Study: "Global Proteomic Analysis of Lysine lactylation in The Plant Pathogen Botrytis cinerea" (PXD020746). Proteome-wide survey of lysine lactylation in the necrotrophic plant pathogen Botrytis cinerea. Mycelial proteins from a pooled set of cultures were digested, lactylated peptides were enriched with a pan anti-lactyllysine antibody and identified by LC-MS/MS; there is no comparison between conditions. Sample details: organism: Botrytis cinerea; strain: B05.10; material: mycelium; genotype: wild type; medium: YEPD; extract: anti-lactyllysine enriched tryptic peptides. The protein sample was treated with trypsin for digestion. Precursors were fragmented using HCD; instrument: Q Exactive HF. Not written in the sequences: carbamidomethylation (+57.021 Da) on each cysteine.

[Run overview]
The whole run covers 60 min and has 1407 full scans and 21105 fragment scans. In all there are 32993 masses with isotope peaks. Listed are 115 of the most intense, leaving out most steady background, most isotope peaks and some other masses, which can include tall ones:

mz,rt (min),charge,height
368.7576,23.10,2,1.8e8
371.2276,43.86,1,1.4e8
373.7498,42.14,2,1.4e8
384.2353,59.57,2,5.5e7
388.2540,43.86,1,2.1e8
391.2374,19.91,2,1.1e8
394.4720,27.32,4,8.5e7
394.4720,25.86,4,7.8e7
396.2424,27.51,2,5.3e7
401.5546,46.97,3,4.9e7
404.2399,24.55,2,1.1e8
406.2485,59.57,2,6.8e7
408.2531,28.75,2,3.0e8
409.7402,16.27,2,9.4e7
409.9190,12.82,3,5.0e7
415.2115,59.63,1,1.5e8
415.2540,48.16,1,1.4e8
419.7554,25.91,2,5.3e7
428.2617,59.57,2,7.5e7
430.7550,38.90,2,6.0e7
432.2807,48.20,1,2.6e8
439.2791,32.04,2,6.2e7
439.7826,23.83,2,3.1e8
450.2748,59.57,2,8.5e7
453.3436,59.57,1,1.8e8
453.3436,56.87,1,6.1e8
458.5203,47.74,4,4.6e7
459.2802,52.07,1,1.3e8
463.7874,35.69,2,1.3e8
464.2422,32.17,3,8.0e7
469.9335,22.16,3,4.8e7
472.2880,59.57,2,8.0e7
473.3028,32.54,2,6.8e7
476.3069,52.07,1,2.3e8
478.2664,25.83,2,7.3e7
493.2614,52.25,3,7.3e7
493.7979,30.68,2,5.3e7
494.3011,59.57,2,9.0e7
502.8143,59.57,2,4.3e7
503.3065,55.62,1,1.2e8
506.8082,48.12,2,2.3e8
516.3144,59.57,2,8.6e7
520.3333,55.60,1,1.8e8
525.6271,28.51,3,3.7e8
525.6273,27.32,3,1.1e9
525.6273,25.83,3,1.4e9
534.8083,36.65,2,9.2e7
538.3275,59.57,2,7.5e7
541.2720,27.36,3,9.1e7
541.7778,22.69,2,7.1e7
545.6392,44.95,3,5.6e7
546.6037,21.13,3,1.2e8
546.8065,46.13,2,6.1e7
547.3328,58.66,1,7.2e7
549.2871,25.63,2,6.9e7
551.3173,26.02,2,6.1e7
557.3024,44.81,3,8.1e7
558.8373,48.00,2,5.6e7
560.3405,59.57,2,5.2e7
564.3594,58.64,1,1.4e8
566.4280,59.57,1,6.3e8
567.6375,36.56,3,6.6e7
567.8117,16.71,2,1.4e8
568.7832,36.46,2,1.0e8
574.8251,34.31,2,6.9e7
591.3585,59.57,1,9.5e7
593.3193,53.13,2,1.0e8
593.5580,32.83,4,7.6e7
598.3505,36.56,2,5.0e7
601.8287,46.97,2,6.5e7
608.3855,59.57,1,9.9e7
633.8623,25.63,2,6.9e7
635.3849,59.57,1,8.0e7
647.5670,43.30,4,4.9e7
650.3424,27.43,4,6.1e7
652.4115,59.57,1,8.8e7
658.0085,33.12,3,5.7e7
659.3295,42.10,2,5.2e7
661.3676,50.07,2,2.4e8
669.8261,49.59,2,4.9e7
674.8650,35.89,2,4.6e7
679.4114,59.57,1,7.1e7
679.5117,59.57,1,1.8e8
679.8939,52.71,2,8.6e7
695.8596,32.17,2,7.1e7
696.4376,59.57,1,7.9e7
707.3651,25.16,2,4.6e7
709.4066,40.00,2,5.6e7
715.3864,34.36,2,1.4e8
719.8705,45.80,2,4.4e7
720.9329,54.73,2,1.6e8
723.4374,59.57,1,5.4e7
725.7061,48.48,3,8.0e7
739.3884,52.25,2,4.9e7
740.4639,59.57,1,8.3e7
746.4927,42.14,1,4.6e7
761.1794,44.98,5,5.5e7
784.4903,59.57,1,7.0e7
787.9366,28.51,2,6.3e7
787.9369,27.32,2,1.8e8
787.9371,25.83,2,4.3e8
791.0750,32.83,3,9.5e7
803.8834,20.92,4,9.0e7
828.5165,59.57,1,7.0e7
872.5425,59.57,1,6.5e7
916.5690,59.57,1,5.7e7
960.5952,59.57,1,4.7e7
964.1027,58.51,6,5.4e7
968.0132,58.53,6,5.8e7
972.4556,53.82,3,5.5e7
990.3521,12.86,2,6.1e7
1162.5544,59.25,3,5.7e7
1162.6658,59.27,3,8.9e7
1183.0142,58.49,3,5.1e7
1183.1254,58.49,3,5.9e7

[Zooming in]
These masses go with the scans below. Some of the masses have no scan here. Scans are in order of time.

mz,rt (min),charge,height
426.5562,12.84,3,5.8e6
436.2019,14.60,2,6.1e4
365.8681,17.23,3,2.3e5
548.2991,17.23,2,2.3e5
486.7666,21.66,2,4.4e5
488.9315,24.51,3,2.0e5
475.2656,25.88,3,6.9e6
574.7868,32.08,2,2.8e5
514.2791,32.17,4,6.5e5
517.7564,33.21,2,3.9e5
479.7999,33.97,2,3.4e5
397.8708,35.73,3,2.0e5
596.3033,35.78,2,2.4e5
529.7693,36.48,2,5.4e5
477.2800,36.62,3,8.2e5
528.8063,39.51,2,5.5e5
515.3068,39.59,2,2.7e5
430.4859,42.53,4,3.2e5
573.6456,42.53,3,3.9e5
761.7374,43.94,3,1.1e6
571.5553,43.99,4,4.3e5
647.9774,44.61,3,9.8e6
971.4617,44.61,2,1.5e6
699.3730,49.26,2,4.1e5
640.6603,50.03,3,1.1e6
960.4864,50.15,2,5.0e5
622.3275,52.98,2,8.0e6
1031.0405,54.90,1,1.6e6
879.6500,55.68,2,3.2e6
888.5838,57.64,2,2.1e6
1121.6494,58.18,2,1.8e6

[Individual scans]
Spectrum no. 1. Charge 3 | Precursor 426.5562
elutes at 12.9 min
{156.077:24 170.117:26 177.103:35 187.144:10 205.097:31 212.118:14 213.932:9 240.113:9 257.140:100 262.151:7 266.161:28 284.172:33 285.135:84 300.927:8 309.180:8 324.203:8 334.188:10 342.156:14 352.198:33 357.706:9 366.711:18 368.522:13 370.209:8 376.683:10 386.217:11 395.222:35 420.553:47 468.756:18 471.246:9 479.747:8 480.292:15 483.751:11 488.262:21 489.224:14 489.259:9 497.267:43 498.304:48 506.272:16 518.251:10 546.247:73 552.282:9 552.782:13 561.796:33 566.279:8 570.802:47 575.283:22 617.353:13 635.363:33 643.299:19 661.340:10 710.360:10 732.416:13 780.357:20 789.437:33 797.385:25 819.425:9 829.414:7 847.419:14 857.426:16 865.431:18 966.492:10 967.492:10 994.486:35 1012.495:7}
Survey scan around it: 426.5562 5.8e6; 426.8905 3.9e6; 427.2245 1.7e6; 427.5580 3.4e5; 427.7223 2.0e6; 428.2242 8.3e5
Annotated peaks: {"y2": 284.172, "y3": 498.304, "y4": 635.363, "y5": 732.416, "y5(2+)": 366.711, "y6": 789.437, "y6(2+)": 395.222, "y7(2+)": 468.756, "y8(2+)": 497.267, "y9(2+)": 570.802, "b2": 285.135, "b3": 342.156, "b4": 489.224, "b5": 546.247, "b6": 643.299, "b7": 780.357, "b8": 994.486, "b9(2+)": 566.279, "y2-H2O": 266.161, "y3-H2O": 480.292, "y4-H2O": 617.353, "a2": 257.140, "a5": 518.251, "a8": 966.492, "precursor-H2O(3+)": 420.553, "internal FG-CO": 177.103, "internal FG": 205.097, "internal HK[hydroxyisobutyryl]-CO": 324.203, "internal HK[hydroxyisobutyryl]": 352.198, "internal HK[hydroxyisobutyryl]H": 489.259, "internal GPHK[hydroxyisobutyryl]": 506.272, "a8 M+1": 967.492}
Sequence: HFGFGPHK[hydroxyisobutyryl]HK
ID confidence: 65%
Runners-up: HFGFGPHKHK[hydroxyisobutyryl] 20%
Positional isomers that this scan does not fully resolve.

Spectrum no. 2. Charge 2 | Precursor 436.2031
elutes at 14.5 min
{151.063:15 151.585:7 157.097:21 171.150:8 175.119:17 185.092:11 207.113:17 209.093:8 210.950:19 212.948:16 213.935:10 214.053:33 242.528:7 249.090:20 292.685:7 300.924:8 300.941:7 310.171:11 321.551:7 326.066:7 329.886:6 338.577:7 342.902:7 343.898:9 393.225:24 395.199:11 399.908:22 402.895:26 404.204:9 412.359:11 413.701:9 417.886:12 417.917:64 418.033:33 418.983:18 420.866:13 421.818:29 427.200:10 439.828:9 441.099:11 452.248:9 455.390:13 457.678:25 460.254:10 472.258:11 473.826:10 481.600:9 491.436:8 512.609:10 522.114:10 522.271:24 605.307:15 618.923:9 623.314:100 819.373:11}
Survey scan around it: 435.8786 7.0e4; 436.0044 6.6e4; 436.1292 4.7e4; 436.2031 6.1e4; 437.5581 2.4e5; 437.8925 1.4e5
Annotated peaks: {"y1": 175.119, "y3": 393.225, "y4": 522.271, "y5": 623.314, "b2": 249.090, "y5-H2O": 605.307, "b2-CH4SO": 185.092, "precursor-CH4SO(2+)": 404.204, "precursor-H2O(2+)": 427.200}
Sequence: TM[Oxidation]TEAFR
ID confidence: 98%
Runners-up: none close

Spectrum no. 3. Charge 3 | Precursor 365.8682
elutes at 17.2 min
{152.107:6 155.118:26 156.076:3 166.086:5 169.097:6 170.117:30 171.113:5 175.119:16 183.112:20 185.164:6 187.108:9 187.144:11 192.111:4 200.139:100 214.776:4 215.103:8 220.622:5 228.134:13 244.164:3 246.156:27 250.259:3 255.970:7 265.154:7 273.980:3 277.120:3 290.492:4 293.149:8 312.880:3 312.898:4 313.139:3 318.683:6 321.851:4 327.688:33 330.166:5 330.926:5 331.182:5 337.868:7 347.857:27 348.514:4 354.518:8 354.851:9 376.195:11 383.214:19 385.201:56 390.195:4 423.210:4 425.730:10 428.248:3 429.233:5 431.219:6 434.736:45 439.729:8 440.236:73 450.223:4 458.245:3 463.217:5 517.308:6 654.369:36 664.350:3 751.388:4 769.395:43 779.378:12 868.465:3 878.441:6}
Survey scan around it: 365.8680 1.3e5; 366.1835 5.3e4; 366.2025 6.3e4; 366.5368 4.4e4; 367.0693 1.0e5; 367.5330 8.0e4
Annotated peaks: {"y1": 175.119, "y2": 246.156, "y3": 383.214, "y3(2+)": 192.111, "y4": 440.236, "y4(2+)": 220.622, "y5": 654.369, "y5(2+)": 327.688, "y6": 769.395, "y6(2+)": 385.201, "y7": 868.465, "y7(2+)": 434.736, "b2": 228.134, "y4-NH3": 423.210, "y6-H2O": 751.388, "y6-H2O(2+)": 376.195, "a2": 200.139, "internal VD-CO": 187.108, "internal VD": 215.103, "internal DK[hydroxyisobutyryl]": 330.166, "internal VDK[hydroxyisobutyryl]": 429.233}
Sequence: NIVDK[hydroxyisobutyryl]GHAR
ID confidence: 90%
Runners-up: none close

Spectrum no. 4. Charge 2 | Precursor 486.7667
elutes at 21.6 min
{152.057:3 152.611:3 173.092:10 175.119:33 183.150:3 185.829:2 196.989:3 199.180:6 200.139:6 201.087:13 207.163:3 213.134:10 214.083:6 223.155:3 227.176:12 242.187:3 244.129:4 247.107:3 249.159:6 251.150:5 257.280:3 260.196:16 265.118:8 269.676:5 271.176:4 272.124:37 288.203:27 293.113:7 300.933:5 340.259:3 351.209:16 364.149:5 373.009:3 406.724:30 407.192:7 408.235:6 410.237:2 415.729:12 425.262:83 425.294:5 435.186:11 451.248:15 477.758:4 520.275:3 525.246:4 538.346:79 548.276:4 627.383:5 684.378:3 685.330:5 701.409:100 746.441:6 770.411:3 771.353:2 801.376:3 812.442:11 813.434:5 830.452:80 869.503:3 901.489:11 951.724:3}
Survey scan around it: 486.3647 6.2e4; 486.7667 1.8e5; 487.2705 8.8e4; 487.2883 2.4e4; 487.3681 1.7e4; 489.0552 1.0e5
Annotated peaks: {"y1": 175.119, "y2": 288.203, "y3": 425.262, "y4": 538.346, "y4(2+)": 269.676, "y5": 701.409, "y5(2+)": 351.209, "y6": 830.452, "y6(2+)": 415.729, "y7": 901.489, "y7(2+)": 451.248, "b3": 272.124, "b4": 435.186, "b5": 548.276, "b6": 685.330, "y2-NH3": 271.176, "y3-NH3": 408.235, "y5-NH3": 684.378, "y6-H2O": 812.442, "y6-H2O(2+)": 406.724, "a3": 244.129, "a4": 407.192, "a5": 520.275, "precursor-H2O(2+)": 477.758, "internal AE-CO": 173.092, "internal AE": 201.087, "internal IH-CO": 223.155, "internal IH": 251.150, "internal EY-CO": 265.118, "internal EY": 293.113, "internal AEY": 364.149}
Sequence: AAEYIHIR
ID confidence: 99%
Runners-up: none close

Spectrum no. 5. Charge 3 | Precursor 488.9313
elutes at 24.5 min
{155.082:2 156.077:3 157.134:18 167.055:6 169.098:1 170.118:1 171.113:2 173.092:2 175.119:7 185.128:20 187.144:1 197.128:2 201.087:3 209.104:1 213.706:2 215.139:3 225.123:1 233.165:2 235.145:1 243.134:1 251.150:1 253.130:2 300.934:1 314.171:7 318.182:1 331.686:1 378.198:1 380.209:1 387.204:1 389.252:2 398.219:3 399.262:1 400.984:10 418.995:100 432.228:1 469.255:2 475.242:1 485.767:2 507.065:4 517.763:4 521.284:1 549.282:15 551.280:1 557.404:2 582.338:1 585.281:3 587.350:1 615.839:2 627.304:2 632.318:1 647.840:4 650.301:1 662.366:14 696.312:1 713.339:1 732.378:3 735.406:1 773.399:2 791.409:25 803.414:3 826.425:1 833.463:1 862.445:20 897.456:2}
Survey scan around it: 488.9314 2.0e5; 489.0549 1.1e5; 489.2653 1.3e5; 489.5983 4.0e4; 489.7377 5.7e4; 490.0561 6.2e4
Annotated peaks: {"y1": 156.077, "y2": 253.130, "y5": 585.281, "y6": 713.339, "y7": 826.425, "y8": 897.456, "y9(2+)": 517.763, "y11(2+)": 647.840, "y11(3+)": 432.228, "b2": 171.113, "b3": 318.182, "y5-CH4SO": 521.284, "y6-NH3": 696.312, "y8-CH4SO": 833.463, "y9-CH4SO(2+)": 485.767, "y11-CH4SO(2+)": 615.839}
Sequence: GIFIHAIQGM[Oxidation]KPH
ID confidence: 90%
Runners-up: none close

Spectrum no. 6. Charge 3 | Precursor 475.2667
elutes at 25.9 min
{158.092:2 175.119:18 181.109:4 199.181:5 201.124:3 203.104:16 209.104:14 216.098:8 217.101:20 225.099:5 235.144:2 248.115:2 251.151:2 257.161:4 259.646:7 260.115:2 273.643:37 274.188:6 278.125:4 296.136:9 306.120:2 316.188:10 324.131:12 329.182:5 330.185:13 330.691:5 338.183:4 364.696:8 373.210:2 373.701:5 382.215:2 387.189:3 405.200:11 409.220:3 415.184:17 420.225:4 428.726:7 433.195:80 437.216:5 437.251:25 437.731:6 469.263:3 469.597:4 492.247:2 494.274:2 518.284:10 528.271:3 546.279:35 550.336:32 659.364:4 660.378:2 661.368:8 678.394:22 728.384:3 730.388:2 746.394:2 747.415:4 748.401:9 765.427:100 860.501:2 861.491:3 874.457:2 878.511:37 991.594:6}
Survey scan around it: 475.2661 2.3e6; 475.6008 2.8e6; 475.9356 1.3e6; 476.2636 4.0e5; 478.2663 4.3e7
Annotated peaks: {"y1": 175.119, "y2": 274.188, "y3": 437.251, "y4": 550.336, "y5": 678.394, "y6": 765.427, "y7": 878.511, "y8": 991.594, "b2": 209.104, "b3": 296.136, "b4": 433.195, "b4(2+)": 217.101, "b5": 546.279, "b5(2+)": 273.643, "b6": 659.364, "b6(2+)": 330.185, "b7": 746.394, "b7(2+)": 373.701, "b8": 874.457, "b8(2+)": 437.731, "b9(2+)": 494.274, "y1-NH3": 158.092, "y2-NH3": 257.161, "y3-NH3": 420.225, "y5-NH3": 661.368, "y6-H2O": 747.415, "y6-NH3": 748.401, "y7-H2O": 860.501, "y7-NH3": 861.491, "b3-H2O": 278.125, "b4-H2O": 415.184, "b5-H2O": 528.271, "b7-H2O": 728.384, "b7-H2O(2+)": 364.696, "b8-H2O(2+)": 428.726, "a2": 181.109, "a4": 405.200, "a5": 518.284, "precursor-H2O(3+)": 469.263, "internal LS": 201.124, "internal SQ": 216.098, "internal SH": 225.099, "internal HL": 251.151, "internal LSQ": 329.182, "internal SHL": 338.183, "internal ASHL": 409.220, "internal SQLY": 492.247, "precursor-H2O(3+) M+1": 469.597}
Sequence: HASHLLSQLYVR
ID confidence: 99%
Runners-up: none close

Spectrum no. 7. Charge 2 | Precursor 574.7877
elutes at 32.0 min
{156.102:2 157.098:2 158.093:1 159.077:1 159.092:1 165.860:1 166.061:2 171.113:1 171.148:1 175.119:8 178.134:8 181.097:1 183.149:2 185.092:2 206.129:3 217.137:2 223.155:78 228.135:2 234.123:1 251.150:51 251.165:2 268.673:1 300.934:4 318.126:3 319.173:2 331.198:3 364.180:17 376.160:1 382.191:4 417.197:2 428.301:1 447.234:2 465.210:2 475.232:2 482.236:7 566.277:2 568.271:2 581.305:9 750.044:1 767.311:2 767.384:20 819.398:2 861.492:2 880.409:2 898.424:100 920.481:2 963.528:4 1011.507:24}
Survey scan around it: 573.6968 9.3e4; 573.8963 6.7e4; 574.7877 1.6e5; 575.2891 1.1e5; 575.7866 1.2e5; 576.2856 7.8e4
Annotated peaks: {"y1": 175.119, "y3": 319.173, "y4": 482.236, "y5": 581.305, "y6": 767.384, "y7": 898.424, "y8": 1011.507, "b2": 251.150, "b3": 382.191, "b4": 568.271, "y1-NH3": 158.093, "y4-NH3": 465.210, "y7-H2O": 880.409, "b3-H2O": 364.180, "a2": 223.155, "precursor-NH3(2+)": 566.277, "internal MW": 318.126, "internal MWV": 417.197, "immonium W": 159.092}
Sequence: HIMWVYSGR
ID confidence: 99%
Runners-up: none close

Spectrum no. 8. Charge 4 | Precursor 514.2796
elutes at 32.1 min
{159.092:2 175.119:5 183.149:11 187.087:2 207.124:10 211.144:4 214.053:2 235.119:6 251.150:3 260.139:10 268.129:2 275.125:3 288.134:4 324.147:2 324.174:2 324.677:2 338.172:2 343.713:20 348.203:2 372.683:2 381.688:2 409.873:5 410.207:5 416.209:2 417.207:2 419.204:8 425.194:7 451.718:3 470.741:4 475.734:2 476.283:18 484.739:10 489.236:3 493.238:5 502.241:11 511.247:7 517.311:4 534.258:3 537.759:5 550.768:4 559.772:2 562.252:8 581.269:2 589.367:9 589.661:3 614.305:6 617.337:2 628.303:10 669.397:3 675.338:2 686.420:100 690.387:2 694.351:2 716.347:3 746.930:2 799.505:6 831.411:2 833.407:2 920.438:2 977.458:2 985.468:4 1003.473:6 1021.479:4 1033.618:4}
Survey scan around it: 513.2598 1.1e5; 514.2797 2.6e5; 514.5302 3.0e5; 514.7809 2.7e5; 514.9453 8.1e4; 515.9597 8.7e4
Annotated peaks: {"y1": 175.119, "y4": 476.283, "y5": 589.367, "y6": 686.420, "y6(2+)": 343.713, "y7": 799.505, "y9": 1033.618, "y9(2+)": 517.311, "y13(2+)": 690.387, "y14(2+)": 746.930, "y16(3+)": 589.661, "b2": 288.134, "b3": 425.194, "b4": 562.252, "b5": 675.338, "b5(2+)": 338.172, "b6(2+)": 381.688, "b7": 833.407, "b7(2+)": 417.207, "b8": 920.438, "b9": 1021.479, "b9(2+)": 511.247, "b10(2+)": 559.772, "b11(2+)": 628.303, "b11(3+)": 419.204, "y6-NH3": 669.397, "b6-H2O(2+)": 372.683, "b8-H2O(2+)": 451.718, "b9-H2O": 1003.473, "b9-H2O(2+)": 502.241, "b10-H2O(2+)": 550.768, "a2": 260.139, "a4": 534.258, "internal IP-CO": 183.149, "internal PH-CO": 207.124, "internal IP": 211.144, "internal PH": 235.119, "internal HI": 251.150, "internal HH": 275.125, "internal WH": 324.147, "internal PHI": 348.203, "immonium W": 159.092}
Sequence: TWHHISASTPHIPLSTLR
ID confidence: 99%
Runners-up: none close

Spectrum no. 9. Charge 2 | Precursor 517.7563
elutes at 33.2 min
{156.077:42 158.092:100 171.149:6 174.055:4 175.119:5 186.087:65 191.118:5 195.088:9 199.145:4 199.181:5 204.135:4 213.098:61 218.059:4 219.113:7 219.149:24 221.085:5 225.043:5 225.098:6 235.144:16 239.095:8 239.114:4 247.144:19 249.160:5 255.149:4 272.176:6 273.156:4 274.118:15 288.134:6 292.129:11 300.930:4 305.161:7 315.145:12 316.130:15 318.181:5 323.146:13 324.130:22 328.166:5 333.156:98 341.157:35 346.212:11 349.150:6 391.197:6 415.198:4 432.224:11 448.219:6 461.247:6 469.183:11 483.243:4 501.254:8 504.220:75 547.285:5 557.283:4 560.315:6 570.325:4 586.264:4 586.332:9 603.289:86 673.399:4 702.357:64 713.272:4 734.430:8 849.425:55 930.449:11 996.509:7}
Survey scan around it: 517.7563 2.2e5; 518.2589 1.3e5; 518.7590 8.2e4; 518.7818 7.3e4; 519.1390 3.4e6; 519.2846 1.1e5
Annotated peaks: {"y1": 156.077, "y2": 213.098, "y3": 341.157, "y4": 504.220, "y5": 603.289, "y6": 702.357, "y7": 849.425, "b2": 186.087, "b3": 333.156, "b4": 432.224, "y2-H2O": 195.088, "y3-H2O": 323.146, "y3-NH3": 324.130, "y5-NH3": 586.264, "b3-H2O": 315.145, "b3-NH3": 316.130, "b4-NH3": 415.198, "a2": 158.092, "a3": 305.161, "internal VV-CO": 171.149, "internal AF-CO": 191.118, "internal VV": 199.145, "internal AF": 219.113, "internal FV-CO": 219.149, "internal FV": 247.144, "internal YQ": 292.129, "internal AFV": 318.181, "internal FVV": 346.212, "internal YQG": 349.150, "internal VYQ": 391.197, "internal VYQG": 448.219}
Sequence: NAFVVYQGH
ID confidence: 99%
Runners-up: none close

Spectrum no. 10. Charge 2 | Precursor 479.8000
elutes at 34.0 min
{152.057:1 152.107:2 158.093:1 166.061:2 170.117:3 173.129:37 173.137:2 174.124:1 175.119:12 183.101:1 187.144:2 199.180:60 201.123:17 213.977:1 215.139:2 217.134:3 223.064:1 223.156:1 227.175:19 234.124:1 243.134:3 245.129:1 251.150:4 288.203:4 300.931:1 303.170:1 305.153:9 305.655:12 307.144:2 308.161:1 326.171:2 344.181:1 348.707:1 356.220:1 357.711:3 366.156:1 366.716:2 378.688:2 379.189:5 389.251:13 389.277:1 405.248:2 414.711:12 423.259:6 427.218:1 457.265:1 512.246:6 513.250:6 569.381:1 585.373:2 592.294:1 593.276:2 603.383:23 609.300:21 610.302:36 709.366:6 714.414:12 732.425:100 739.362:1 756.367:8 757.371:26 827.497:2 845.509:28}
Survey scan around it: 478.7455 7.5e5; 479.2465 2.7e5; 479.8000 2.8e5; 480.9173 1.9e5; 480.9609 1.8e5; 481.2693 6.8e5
Annotated peaks: {"y1": 175.119, "y2": 288.203, "y3": 389.251, "y4": 603.383, "y5": 732.425, "y5(2+)": 366.716, "y6": 845.509, "y6(2+)": 423.259, "b2": 227.175, "b3": 356.220, "y1-NH3": 158.093, "y4-H2O": 585.373, "y5-H2O": 714.414, "y5-H2O(2+)": 357.711, "y6-H2O": 827.497, "a2": 199.180, "internal TI-CO": 187.144, "internal TI": 215.139, "internal LE": 243.134, "internal EK[hydroxyisobutyryl]-H2O": 326.171, "internal EK[hydroxyisobutyryl]": 344.181, "internal LEK[hydroxyisobutyryl]": 457.265}
Sequence: LLEK[hydroxyisobutyryl]TIR
ID confidence: 45%
Runners-up: LLEK[hydroxyisobutyryl]TLR 45%
The sequence fits with Ile and with Leu.

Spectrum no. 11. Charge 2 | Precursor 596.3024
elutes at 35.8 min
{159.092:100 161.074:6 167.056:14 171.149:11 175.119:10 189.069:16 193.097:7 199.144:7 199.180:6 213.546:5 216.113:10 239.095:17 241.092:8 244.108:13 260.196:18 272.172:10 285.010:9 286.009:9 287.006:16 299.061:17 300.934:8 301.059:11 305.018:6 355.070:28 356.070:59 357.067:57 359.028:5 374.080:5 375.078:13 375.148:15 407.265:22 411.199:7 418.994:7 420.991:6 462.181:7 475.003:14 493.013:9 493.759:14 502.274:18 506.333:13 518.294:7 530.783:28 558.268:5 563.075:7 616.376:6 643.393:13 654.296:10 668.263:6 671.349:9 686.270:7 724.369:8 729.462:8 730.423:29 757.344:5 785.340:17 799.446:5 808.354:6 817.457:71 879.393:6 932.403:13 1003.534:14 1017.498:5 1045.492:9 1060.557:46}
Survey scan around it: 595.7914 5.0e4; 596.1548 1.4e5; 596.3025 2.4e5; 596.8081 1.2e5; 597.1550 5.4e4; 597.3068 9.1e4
Annotated peaks: {"y2": 260.196, "y3": 407.265, "y4": 506.333, "y5": 643.393, "y6": 730.423, "y7": 817.457, "y8": 1003.534, "y8(2+)": 502.274, "y9": 1060.557, "y9(2+)": 530.783, "b2": 189.069, "b3": 375.148, "b4": 462.181, "b6": 686.270, "b7": 785.340, "b8": 932.403, "b9": 1045.492, "y7-H2O": 799.446, "y8-NH3(2+)": 493.759, "b6-H2O": 668.263, "a2": 161.074, "a7": 757.344, "a9": 1017.498, "internal GW-CO": 216.113, "internal GW": 244.108, "internal SSHV": 411.199, "immonium W": 159.092}
Sequence: MGWSSHVFLK
ID confidence: 99%
Runners-up: none close

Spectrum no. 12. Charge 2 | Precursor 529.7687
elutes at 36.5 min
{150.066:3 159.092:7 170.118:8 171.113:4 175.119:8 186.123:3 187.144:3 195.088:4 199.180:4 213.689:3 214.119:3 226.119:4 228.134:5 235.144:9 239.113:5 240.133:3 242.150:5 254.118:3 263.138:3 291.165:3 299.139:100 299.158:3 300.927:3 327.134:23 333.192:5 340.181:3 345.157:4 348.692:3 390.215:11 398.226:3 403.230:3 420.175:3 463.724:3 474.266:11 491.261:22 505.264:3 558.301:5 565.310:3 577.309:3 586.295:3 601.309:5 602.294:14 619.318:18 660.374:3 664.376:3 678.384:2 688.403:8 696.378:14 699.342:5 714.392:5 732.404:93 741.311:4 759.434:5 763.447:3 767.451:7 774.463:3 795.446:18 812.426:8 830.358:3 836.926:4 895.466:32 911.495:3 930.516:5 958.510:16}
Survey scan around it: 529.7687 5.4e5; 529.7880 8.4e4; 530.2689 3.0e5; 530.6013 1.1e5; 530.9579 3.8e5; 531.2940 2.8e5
Annotated peaks: {"y2": 333.192, "y3": 390.215, "y4": 491.261, "y5": 619.318, "y6": 732.404, "y7": 895.466, "b2": 327.134, "y5-H2O": 601.309, "y5-NH3": 602.294, "y6-H2O": 714.392, "a2": 299.139, "internal LQ": 242.150, "internal TGW": 345.157, "immonium W": 159.092}
Sequence: YYLQTGWK
ID confidence: 99%
Runners-up: none close

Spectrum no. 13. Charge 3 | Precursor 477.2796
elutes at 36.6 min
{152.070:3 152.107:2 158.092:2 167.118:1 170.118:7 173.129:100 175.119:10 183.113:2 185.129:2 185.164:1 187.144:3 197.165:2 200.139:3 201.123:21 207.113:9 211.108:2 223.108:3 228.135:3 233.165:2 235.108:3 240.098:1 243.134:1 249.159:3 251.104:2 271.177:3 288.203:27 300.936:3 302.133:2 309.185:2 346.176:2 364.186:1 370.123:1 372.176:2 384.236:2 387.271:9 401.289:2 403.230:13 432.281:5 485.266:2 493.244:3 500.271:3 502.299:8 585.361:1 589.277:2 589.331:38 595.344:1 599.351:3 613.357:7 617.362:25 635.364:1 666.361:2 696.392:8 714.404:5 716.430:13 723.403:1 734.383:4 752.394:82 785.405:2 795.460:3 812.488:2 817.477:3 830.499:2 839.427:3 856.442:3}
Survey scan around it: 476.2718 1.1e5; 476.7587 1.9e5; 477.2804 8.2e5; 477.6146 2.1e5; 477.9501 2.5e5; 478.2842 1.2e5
Annotated peaks: {"y1": 175.119, "y2": 288.203, "y3": 403.230, "y4": 617.362, "y4(2+)": 309.185, "y5": 716.430, "y6": 817.477, "b4": 500.271, "b5": 613.357, "b6": 714.404, "y1-NH3": 158.092, "y2-NH3": 271.177, "y4-H2O": 599.351, "b5-H2O": 595.344, "b6-H2O": 696.392, "b7-H2O": 795.460, "a5": 585.361, "internal IEE": 372.176}
Sequence: KIEELTVK[hydroxyisobutyryl]DLR
ID confidence: 90%
Runners-up: none close

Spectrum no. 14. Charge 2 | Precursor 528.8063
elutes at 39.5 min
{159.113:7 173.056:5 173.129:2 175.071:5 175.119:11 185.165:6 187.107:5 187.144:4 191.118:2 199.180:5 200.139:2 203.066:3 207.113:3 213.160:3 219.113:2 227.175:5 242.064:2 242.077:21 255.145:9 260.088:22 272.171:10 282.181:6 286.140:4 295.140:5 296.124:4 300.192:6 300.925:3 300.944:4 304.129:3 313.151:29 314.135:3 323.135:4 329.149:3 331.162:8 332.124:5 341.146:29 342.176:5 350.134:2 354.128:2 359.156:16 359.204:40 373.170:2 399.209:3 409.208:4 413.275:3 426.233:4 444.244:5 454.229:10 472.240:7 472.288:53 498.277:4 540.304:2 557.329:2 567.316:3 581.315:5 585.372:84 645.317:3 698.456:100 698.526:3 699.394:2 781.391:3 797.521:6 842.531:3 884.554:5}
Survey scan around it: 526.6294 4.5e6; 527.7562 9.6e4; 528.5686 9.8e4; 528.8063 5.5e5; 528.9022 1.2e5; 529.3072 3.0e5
Annotated peaks: {"y1": 175.119, "y2": 272.171, "y3": 359.204, "y4": 472.288, "y5": 585.372, "y6": 698.456, "y7": 797.521, "y8": 884.554, "b2": 173.056, "b3": 260.088, "b4": 359.156, "b5": 472.240, "y2-NH3": 255.145, "y3-NH3": 342.176, "b3-H2O": 242.077, "b4-H2O": 341.146, "b5-H2O": 454.229, "b6-H2O": 567.316, "a4": 331.162, "a5": 444.244, "internal SV-CO": 159.113, "internal DS-CO": 175.071, "internal VI-CO": 185.165, "internal SV": 187.107, "internal IL-CO": 199.180, "internal DS": 203.066, "internal VI": 213.160, "internal IL": 227.175, "internal SVI-H2O": 282.181, "internal SVI": 300.192, "internal SVIL": 413.275}
Sequence: GDSVILISPR
ID confidence: 99%
Runners-up: none close

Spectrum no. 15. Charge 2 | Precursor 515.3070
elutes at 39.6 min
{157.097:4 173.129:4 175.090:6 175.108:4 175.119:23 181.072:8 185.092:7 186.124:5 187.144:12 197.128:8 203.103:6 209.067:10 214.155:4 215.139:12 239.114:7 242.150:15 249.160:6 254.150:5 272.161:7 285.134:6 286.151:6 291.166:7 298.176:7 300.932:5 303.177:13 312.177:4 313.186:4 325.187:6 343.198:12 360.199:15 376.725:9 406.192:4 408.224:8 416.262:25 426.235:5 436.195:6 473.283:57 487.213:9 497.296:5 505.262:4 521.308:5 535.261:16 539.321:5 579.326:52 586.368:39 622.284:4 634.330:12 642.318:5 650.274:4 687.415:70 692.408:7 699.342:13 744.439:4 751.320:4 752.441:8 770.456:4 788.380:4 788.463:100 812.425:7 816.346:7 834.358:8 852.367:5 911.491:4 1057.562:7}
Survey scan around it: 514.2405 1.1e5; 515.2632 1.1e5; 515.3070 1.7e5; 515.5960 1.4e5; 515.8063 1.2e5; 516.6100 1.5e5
Annotated peaks: {"y1": 175.119, "y3": 360.199, "y4": 473.283, "y5": 586.368, "y6": 687.415, "y7": 788.463, "b3": 242.150, "b4": 343.198, "y7-H2O": 770.456, "b4-H2O": 325.187, "b5-H2O": 426.235, "b6-H2O": 539.321, "a3": 214.155, "internal TT-CO": 175.108, "internal TT-H2O": 185.092, "internal IT-CO": 187.144, "internal IT-H2O": 197.128, "internal TT": 203.103, "internal IT": 215.139, "internal GIT-H2O": 254.150, "internal GIT": 272.161}
Sequence: AGITTILNAR
ID confidence: 99%
Runners-up: none close

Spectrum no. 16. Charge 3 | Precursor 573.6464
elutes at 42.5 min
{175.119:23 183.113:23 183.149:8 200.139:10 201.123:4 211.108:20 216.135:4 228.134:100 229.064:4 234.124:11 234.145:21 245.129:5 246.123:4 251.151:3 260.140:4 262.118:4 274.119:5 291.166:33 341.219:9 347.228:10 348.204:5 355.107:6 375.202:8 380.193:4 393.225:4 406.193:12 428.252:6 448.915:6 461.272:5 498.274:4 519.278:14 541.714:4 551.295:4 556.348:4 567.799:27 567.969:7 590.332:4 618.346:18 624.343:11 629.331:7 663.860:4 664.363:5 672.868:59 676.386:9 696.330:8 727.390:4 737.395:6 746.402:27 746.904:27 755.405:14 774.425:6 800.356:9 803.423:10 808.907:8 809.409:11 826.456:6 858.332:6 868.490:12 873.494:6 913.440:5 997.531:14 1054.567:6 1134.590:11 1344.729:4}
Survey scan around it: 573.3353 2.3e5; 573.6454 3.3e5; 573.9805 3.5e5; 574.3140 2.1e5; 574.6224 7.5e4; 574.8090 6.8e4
Annotated peaks: {"y2": 234.145, "y3": 291.166, "y4": 406.193, "y5": 519.278, "y5(2+)": 260.140, "y6": 618.346, "y7": 755.405, "y8": 868.490, "y9": 997.531, "y10": 1134.590, "y10(2+)": 567.799, "y11(2+)": 624.343, "y12": 1344.729, "y12(2+)": 672.868, "y12(3+)": 448.915, "y13(2+)": 746.402, "y14(2+)": 803.423, "b2": 228.134, "b3": 375.202, "b9(2+)": 551.295, "y2-H2O": 216.135, "y7-H2O": 737.395, "y12-H2O(2+)": 663.860, "b2-NH3": 211.108, "a2": 200.139, "precursor-NH3(3+)": 567.969, "internal NF-CO": 234.124, "internal FP": 245.129, "internal LH": 251.151, "internal NF": 262.118, "internal PLH": 348.204, "internal LHE": 380.193, "internal PLHEL": 590.332, "internal PLHELH": 727.390, "y12-H2O(2+) M+1": 664.363, "y13(2+) M+1": 746.904}
Sequence: LNFPLHELHVIDGSK
ID confidence: 99%
Runners-up: none close

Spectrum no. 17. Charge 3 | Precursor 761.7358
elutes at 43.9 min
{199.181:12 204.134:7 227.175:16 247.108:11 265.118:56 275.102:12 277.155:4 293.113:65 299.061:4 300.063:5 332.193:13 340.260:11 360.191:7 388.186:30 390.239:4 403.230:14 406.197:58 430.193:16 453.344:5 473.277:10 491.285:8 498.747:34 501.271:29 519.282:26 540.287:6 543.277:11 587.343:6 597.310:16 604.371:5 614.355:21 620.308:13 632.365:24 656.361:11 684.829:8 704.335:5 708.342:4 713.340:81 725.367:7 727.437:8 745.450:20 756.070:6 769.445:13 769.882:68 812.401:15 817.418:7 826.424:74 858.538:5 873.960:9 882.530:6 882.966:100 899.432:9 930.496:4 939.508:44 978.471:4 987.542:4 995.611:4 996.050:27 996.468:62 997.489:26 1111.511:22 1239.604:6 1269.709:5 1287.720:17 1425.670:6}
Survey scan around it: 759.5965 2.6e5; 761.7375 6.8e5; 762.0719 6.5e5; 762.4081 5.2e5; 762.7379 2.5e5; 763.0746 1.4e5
Annotated peaks: {"y2": 204.134, "y4": 332.193, "y5": 403.230, "y6": 540.287, "y7": 597.310, "y8": 725.367, "y9": 812.401, "y10": 899.432, "y11(2+)": 498.747, "y12": 1111.511, "y13": 1239.604, "y13(2+)": 620.308, "y14(2+)": 684.829, "y15": 1425.670, "y15(2+)": 713.340, "y16(2+)": 769.882, "y17(2+)": 826.424, "y18(2+)": 882.966, "y19(2+)": 939.508, "y20(2+)": 996.050, "b2": 293.113, "b3": 406.197, "b4": 519.282, "b5": 632.365, "b6": 745.450, "b7": 858.538, "b11": 1287.720, "y8-NH3": 708.342, "y11-H2O": 978.471, "y15-H2O(2+)": 704.335, "y17-H2O(2+)": 817.418, "y18-H2O(2+)": 873.960, "y19-H2O(2+)": 930.496, "y20-NH3(2+)": 987.542, "b2-H2O": 275.102, "b3-H2O": 388.186, "b4-H2O": 501.271, "b5-H2O": 614.355, "b6-H2O": 727.437, "b11-H2O": 1269.709, "a2": 265.118, "a4": 491.285, "a5": 604.371, "internal LI-CO": 199.181, "internal LI": 227.175, "internal YL": 277.155, "internal LIL": 340.260, "internal YLI": 390.239, "internal GEKD": 430.193, "internal LILL": 453.344}
Sequence: EYLILLLGEKDPSSQGHAGAGK
ID confidence: 99%
Runners-up: none close

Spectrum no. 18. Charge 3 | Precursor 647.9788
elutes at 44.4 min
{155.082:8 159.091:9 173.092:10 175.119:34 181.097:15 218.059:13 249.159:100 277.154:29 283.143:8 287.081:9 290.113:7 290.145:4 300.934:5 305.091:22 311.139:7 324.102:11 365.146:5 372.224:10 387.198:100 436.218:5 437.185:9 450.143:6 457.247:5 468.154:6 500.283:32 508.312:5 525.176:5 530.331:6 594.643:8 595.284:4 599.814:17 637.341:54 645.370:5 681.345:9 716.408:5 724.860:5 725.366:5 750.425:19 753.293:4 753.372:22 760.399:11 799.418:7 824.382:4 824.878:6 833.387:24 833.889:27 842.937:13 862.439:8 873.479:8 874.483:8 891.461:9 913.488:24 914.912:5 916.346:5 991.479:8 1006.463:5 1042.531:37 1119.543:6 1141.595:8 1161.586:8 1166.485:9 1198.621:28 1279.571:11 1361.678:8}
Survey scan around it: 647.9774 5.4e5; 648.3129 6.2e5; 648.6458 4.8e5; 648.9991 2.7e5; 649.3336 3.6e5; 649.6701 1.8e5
Annotated peaks: {"y1": 175.119, "y2": 290.145, "y3": 387.198, "y4": 500.283, "y5": 637.341, "y6": 750.425, "y7": 913.488, "y7(2+)": 457.247, "y8": 1042.531, "y9": 1141.595, "y10": 1198.621, "y10(2+)": 599.814, "y11": 1361.678, "y11(2+)": 681.345, "y12(2+)": 724.860, "y13(2+)": 753.372, "y14(2+)": 833.387, "y15(2+)": 914.912, "b2": 277.154, "b3": 437.185, "y14-H2O(2+)": 824.382, "y14-NH3(2+)": 824.878, "a2": 249.159, "internal CG": 218.059, "internal CGS-H2O": 287.081, "internal CGS": 305.091, "internal YC": 324.102, "internal GSYG": 365.146, "internal YCGS": 468.154, "y12(2+) M+1": 725.366, "y14(2+) M+1": 833.889}
Sequence: IYCGSYGVEYIHIPDR
ID confidence: 99%
Runners-up: none close

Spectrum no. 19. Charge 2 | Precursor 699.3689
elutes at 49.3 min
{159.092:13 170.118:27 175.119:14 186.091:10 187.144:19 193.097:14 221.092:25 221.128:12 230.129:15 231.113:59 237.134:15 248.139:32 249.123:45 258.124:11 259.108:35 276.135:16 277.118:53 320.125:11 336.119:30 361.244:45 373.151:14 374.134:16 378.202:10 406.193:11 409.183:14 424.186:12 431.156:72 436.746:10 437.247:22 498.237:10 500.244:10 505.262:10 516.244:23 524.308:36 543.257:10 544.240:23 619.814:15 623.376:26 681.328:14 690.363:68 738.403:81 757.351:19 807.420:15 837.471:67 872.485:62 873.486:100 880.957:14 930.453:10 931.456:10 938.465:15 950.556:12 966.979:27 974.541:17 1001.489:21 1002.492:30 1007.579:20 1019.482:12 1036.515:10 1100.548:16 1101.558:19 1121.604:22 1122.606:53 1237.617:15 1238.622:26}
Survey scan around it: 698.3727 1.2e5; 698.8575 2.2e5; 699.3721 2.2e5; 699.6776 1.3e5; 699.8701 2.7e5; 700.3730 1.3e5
Annotated peaks: {"y1": 175.119, "y7": 872.485, "y7(2+)": 436.746, "b2": 277.118, "b3": 424.186, "b2-H2O": 259.108, "a2": 249.123, "y7(2+) M+1": 437.247, "y7 M+1": 873.486}
Sequence: FEFTPEGISK[hydroxyisobutyryl]R selected as M+1
ID confidence: 25%
Runners-up: something unlisted 75%

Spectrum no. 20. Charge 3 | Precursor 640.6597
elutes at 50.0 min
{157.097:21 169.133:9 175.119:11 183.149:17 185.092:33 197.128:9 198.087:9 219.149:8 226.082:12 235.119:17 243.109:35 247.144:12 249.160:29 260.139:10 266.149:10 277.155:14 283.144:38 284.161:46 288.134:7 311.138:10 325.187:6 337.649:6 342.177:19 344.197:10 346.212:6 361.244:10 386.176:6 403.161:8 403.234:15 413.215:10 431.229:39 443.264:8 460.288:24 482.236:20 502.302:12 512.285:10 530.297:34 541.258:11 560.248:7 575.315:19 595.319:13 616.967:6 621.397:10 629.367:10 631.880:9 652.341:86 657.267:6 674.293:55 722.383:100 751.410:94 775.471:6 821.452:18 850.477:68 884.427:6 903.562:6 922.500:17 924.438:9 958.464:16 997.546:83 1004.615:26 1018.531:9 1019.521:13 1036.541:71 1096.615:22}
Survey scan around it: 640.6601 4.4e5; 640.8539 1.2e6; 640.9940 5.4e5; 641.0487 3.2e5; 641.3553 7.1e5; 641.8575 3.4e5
Annotated peaks: {"y1": 175.119, "y3": 460.288, "y4": 575.315, "y5": 722.383, "y6": 821.452, "y7": 922.500, "y8": 1036.541, "b2": 243.109, "b3": 342.177, "b4": 413.215, "b5": 560.248, "b6": 674.293, "b8": 884.427, "y3-NH3": 443.264, "y8-H2O": 1018.531, "y8-NH3": 1019.521, "b2-NH3": 226.082, "b6-NH3": 657.267, "internal NPI": 325.187}
Sequence: NQVAM[Oxidation]NPINTVFDAK[hydroxyisobutyryl]R
ID confidence: 90%
Runners-up: none close

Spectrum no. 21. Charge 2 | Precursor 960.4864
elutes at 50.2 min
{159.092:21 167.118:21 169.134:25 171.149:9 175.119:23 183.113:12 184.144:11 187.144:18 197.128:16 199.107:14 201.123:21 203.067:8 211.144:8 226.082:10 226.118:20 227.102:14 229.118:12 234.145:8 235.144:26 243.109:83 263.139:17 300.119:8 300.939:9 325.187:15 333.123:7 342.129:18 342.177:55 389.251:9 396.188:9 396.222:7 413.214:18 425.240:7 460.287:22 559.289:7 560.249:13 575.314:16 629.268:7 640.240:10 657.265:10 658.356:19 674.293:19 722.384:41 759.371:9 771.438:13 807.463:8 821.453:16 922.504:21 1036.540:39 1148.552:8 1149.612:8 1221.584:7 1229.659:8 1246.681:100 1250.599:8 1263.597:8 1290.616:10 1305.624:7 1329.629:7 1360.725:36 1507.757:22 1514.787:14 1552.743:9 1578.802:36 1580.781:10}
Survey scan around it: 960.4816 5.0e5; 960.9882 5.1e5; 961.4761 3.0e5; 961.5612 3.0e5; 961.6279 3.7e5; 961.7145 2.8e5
The same neutral mass as scan 20, at another charge and at about the same time. The peaks in common include that scan's b6, y1, y3, y4, y5, y6, y7 and y8.
Annotated peaks: {"y1": 175.119, "y2": 389.251, "y3": 460.287, "y4": 575.314, "y5": 722.384, "y6": 821.453, "y7": 922.504, "y8": 1036.540, "y10": 1246.681, "y11": 1360.725, "y12": 1507.757, "y13": 1578.802, "b2": 243.109, "b3": 342.177, "b4": 413.214, "b5": 560.249, "b6": 674.293, "y10-NH3": 1229.659, "y13-CH4SO": 1514.787, "b2-NH3": 226.082, "b4-NH3": 396.188, "b6-NH3": 657.265, "internal TV-H2O": 183.113, "internal TV": 201.123, "internal PI": 211.144, "internal NPI": 325.187, "internal AM[Oxidation]N": 333.123}
Sequence: NQVAM[Oxidation]NPINTVFDAK[hydroxyisobutyryl]R
ID confidence: 90%
Runners-up: none close

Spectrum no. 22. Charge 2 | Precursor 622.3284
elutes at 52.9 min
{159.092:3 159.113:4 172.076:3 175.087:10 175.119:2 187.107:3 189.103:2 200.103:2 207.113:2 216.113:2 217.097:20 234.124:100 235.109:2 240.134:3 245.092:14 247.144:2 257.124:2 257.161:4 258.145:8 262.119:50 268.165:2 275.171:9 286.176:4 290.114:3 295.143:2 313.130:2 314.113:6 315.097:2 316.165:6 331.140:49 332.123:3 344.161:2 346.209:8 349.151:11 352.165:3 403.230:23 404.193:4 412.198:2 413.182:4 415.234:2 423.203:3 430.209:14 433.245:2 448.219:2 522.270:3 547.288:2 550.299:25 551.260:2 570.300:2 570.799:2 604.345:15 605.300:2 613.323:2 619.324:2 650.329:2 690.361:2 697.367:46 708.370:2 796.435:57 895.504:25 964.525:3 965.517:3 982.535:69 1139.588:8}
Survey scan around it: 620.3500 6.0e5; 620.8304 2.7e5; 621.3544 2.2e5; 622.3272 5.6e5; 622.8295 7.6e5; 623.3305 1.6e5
Annotated peaks: {"y2": 275.171, "y3": 346.209, "y4": 403.230, "y5": 550.299, "y6": 697.367, "y7": 796.435, "y8": 895.504, "y9": 982.535, "b2": 262.119, "b3": 349.151, "b4": 448.219, "b5": 547.288, "y2-H2O": 257.161, "y2-NH3": 258.145, "y9-H2O": 964.525, "y9-NH3": 965.517, "b2-NH3": 245.092, "b3-H2O": 331.140, "b3-NH3": 332.123, "b4-H2O": 430.209, "a2": 234.124, "precursor-H2O(2+)": 613.323, "internal SV-CO": 159.113, "internal SV": 187.107, "internal AQ": 200.103, "internal FS-CO": 207.113, "internal FS-H2O": 217.097, "internal FS": 235.109, "internal VF": 247.144, "internal GAQ": 257.124, "internal SVV-H2O": 268.165, "internal SVV": 286.176, "internal FF": 295.143, "internal FFG": 352.165, "internal FGAQ": 404.193, "internal FFGA": 423.203, "internal FSVV": 433.245}
Sequence: NFSVVFFGAQK
ID confidence: 99%
Runners-up: none close

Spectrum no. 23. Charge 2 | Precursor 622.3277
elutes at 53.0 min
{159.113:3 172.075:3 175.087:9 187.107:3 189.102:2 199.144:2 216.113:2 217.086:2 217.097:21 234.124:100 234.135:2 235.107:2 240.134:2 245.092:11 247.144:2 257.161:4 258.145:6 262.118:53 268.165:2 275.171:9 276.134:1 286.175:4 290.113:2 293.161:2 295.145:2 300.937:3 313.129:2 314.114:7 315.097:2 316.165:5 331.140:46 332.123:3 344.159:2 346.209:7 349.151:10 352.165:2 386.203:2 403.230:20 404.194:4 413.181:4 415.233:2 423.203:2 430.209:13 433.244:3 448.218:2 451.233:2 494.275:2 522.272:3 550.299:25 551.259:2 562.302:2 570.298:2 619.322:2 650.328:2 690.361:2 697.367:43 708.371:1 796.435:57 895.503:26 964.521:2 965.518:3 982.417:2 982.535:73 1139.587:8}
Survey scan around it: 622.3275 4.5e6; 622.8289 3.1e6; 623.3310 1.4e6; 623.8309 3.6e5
The same precursor as scan 22 and at about the same time. Recurring here: scan 22's y2, y3, y4, y5, y6, y7, y8 and y9.
Annotated peaks: {"y2": 275.171, "y3": 346.209, "y4": 403.230, "y5": 550.299, "y6": 697.367, "y7": 796.435, "y8": 895.503, "y9": 982.535, "b2": 262.118, "b3": 349.151, "b4": 448.218, "y2-H2O": 257.161, "y2-NH3": 258.145, "y4-NH3": 386.203, "y9-H2O": 964.521, "y9-NH3": 965.518, "b2-NH3": 245.092, "b3-H2O": 331.140, "b3-NH3": 332.123, "b4-H2O": 430.209, "a2": 234.124, "internal SV-CO": 159.113, "internal SV": 187.107, "internal VV": 199.144, "internal FS-H2O": 217.097, "internal FS": 235.107, "internal VF": 247.144, "internal SVV-H2O": 268.165, "internal FGA": 276.134, "internal SVV": 286.175, "internal FF": 295.145, "internal FFG": 352.165, "internal FGAQ": 404.194, "internal FFGA": 423.203, "internal FSVV": 433.244, "internal VFFG": 451.233}
Sequence: NFSVVFFGAQK
ID confidence: 99%
Runners-up: none close

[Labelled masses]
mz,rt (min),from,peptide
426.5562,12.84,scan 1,HFGFGPHK[hydroxyisobutyryl]HK (site uncertain)
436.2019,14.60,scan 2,TM[Oxidation]TEAFR
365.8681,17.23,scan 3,NIVDK[hydroxyisobutyryl]GHAR
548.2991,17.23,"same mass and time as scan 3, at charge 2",NIVDK[hydroxyisobutyryl]GHAR
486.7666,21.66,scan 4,AAEYIHIR
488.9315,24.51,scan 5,GIFIHAIQGM[Oxidation]KPH
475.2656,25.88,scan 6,HASHLLSQLYVR
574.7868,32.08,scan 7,HIMWVYSGR
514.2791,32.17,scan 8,TWHHISASTPHIPLSTLR
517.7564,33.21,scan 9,NAFVVYQGH
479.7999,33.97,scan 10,LLEK[hydroxyisobutyryl]TIR (I or L uncertain)
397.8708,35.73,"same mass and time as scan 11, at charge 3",MGWSSHVFLK
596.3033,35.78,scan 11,MGWSSHVFLK
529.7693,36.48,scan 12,YYLQTGWK
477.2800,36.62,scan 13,KIEELTVK[hydroxyisobutyryl]DLR
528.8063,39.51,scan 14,GDSVILISPR
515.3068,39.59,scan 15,AGITTILNAR
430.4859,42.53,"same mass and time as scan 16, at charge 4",LNFPLHELHVIDGSK
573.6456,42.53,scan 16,LNFPLHELHVIDGSK
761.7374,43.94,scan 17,EYLILLLGEKDPSSQGHAGAGK
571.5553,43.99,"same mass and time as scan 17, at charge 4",EYLILLLGEKDPSSQGHAGAGK
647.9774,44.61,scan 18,IYCGSYGVEYIHIPDR
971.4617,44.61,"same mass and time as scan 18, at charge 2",IYCGSYGVEYIHIPDR
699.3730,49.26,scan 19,FEFTPEGISK[hydroxyisobutyryl]R selected as M+1 (only a guess)
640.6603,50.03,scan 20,NQVAM[Oxidation]NPINTVFDAK[hydroxyisobutyryl]R
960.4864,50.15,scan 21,NQVAM[Oxidation]NPINTVFDAK[hydroxyisobutyryl]R
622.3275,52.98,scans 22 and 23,NFSVVFFGAQK
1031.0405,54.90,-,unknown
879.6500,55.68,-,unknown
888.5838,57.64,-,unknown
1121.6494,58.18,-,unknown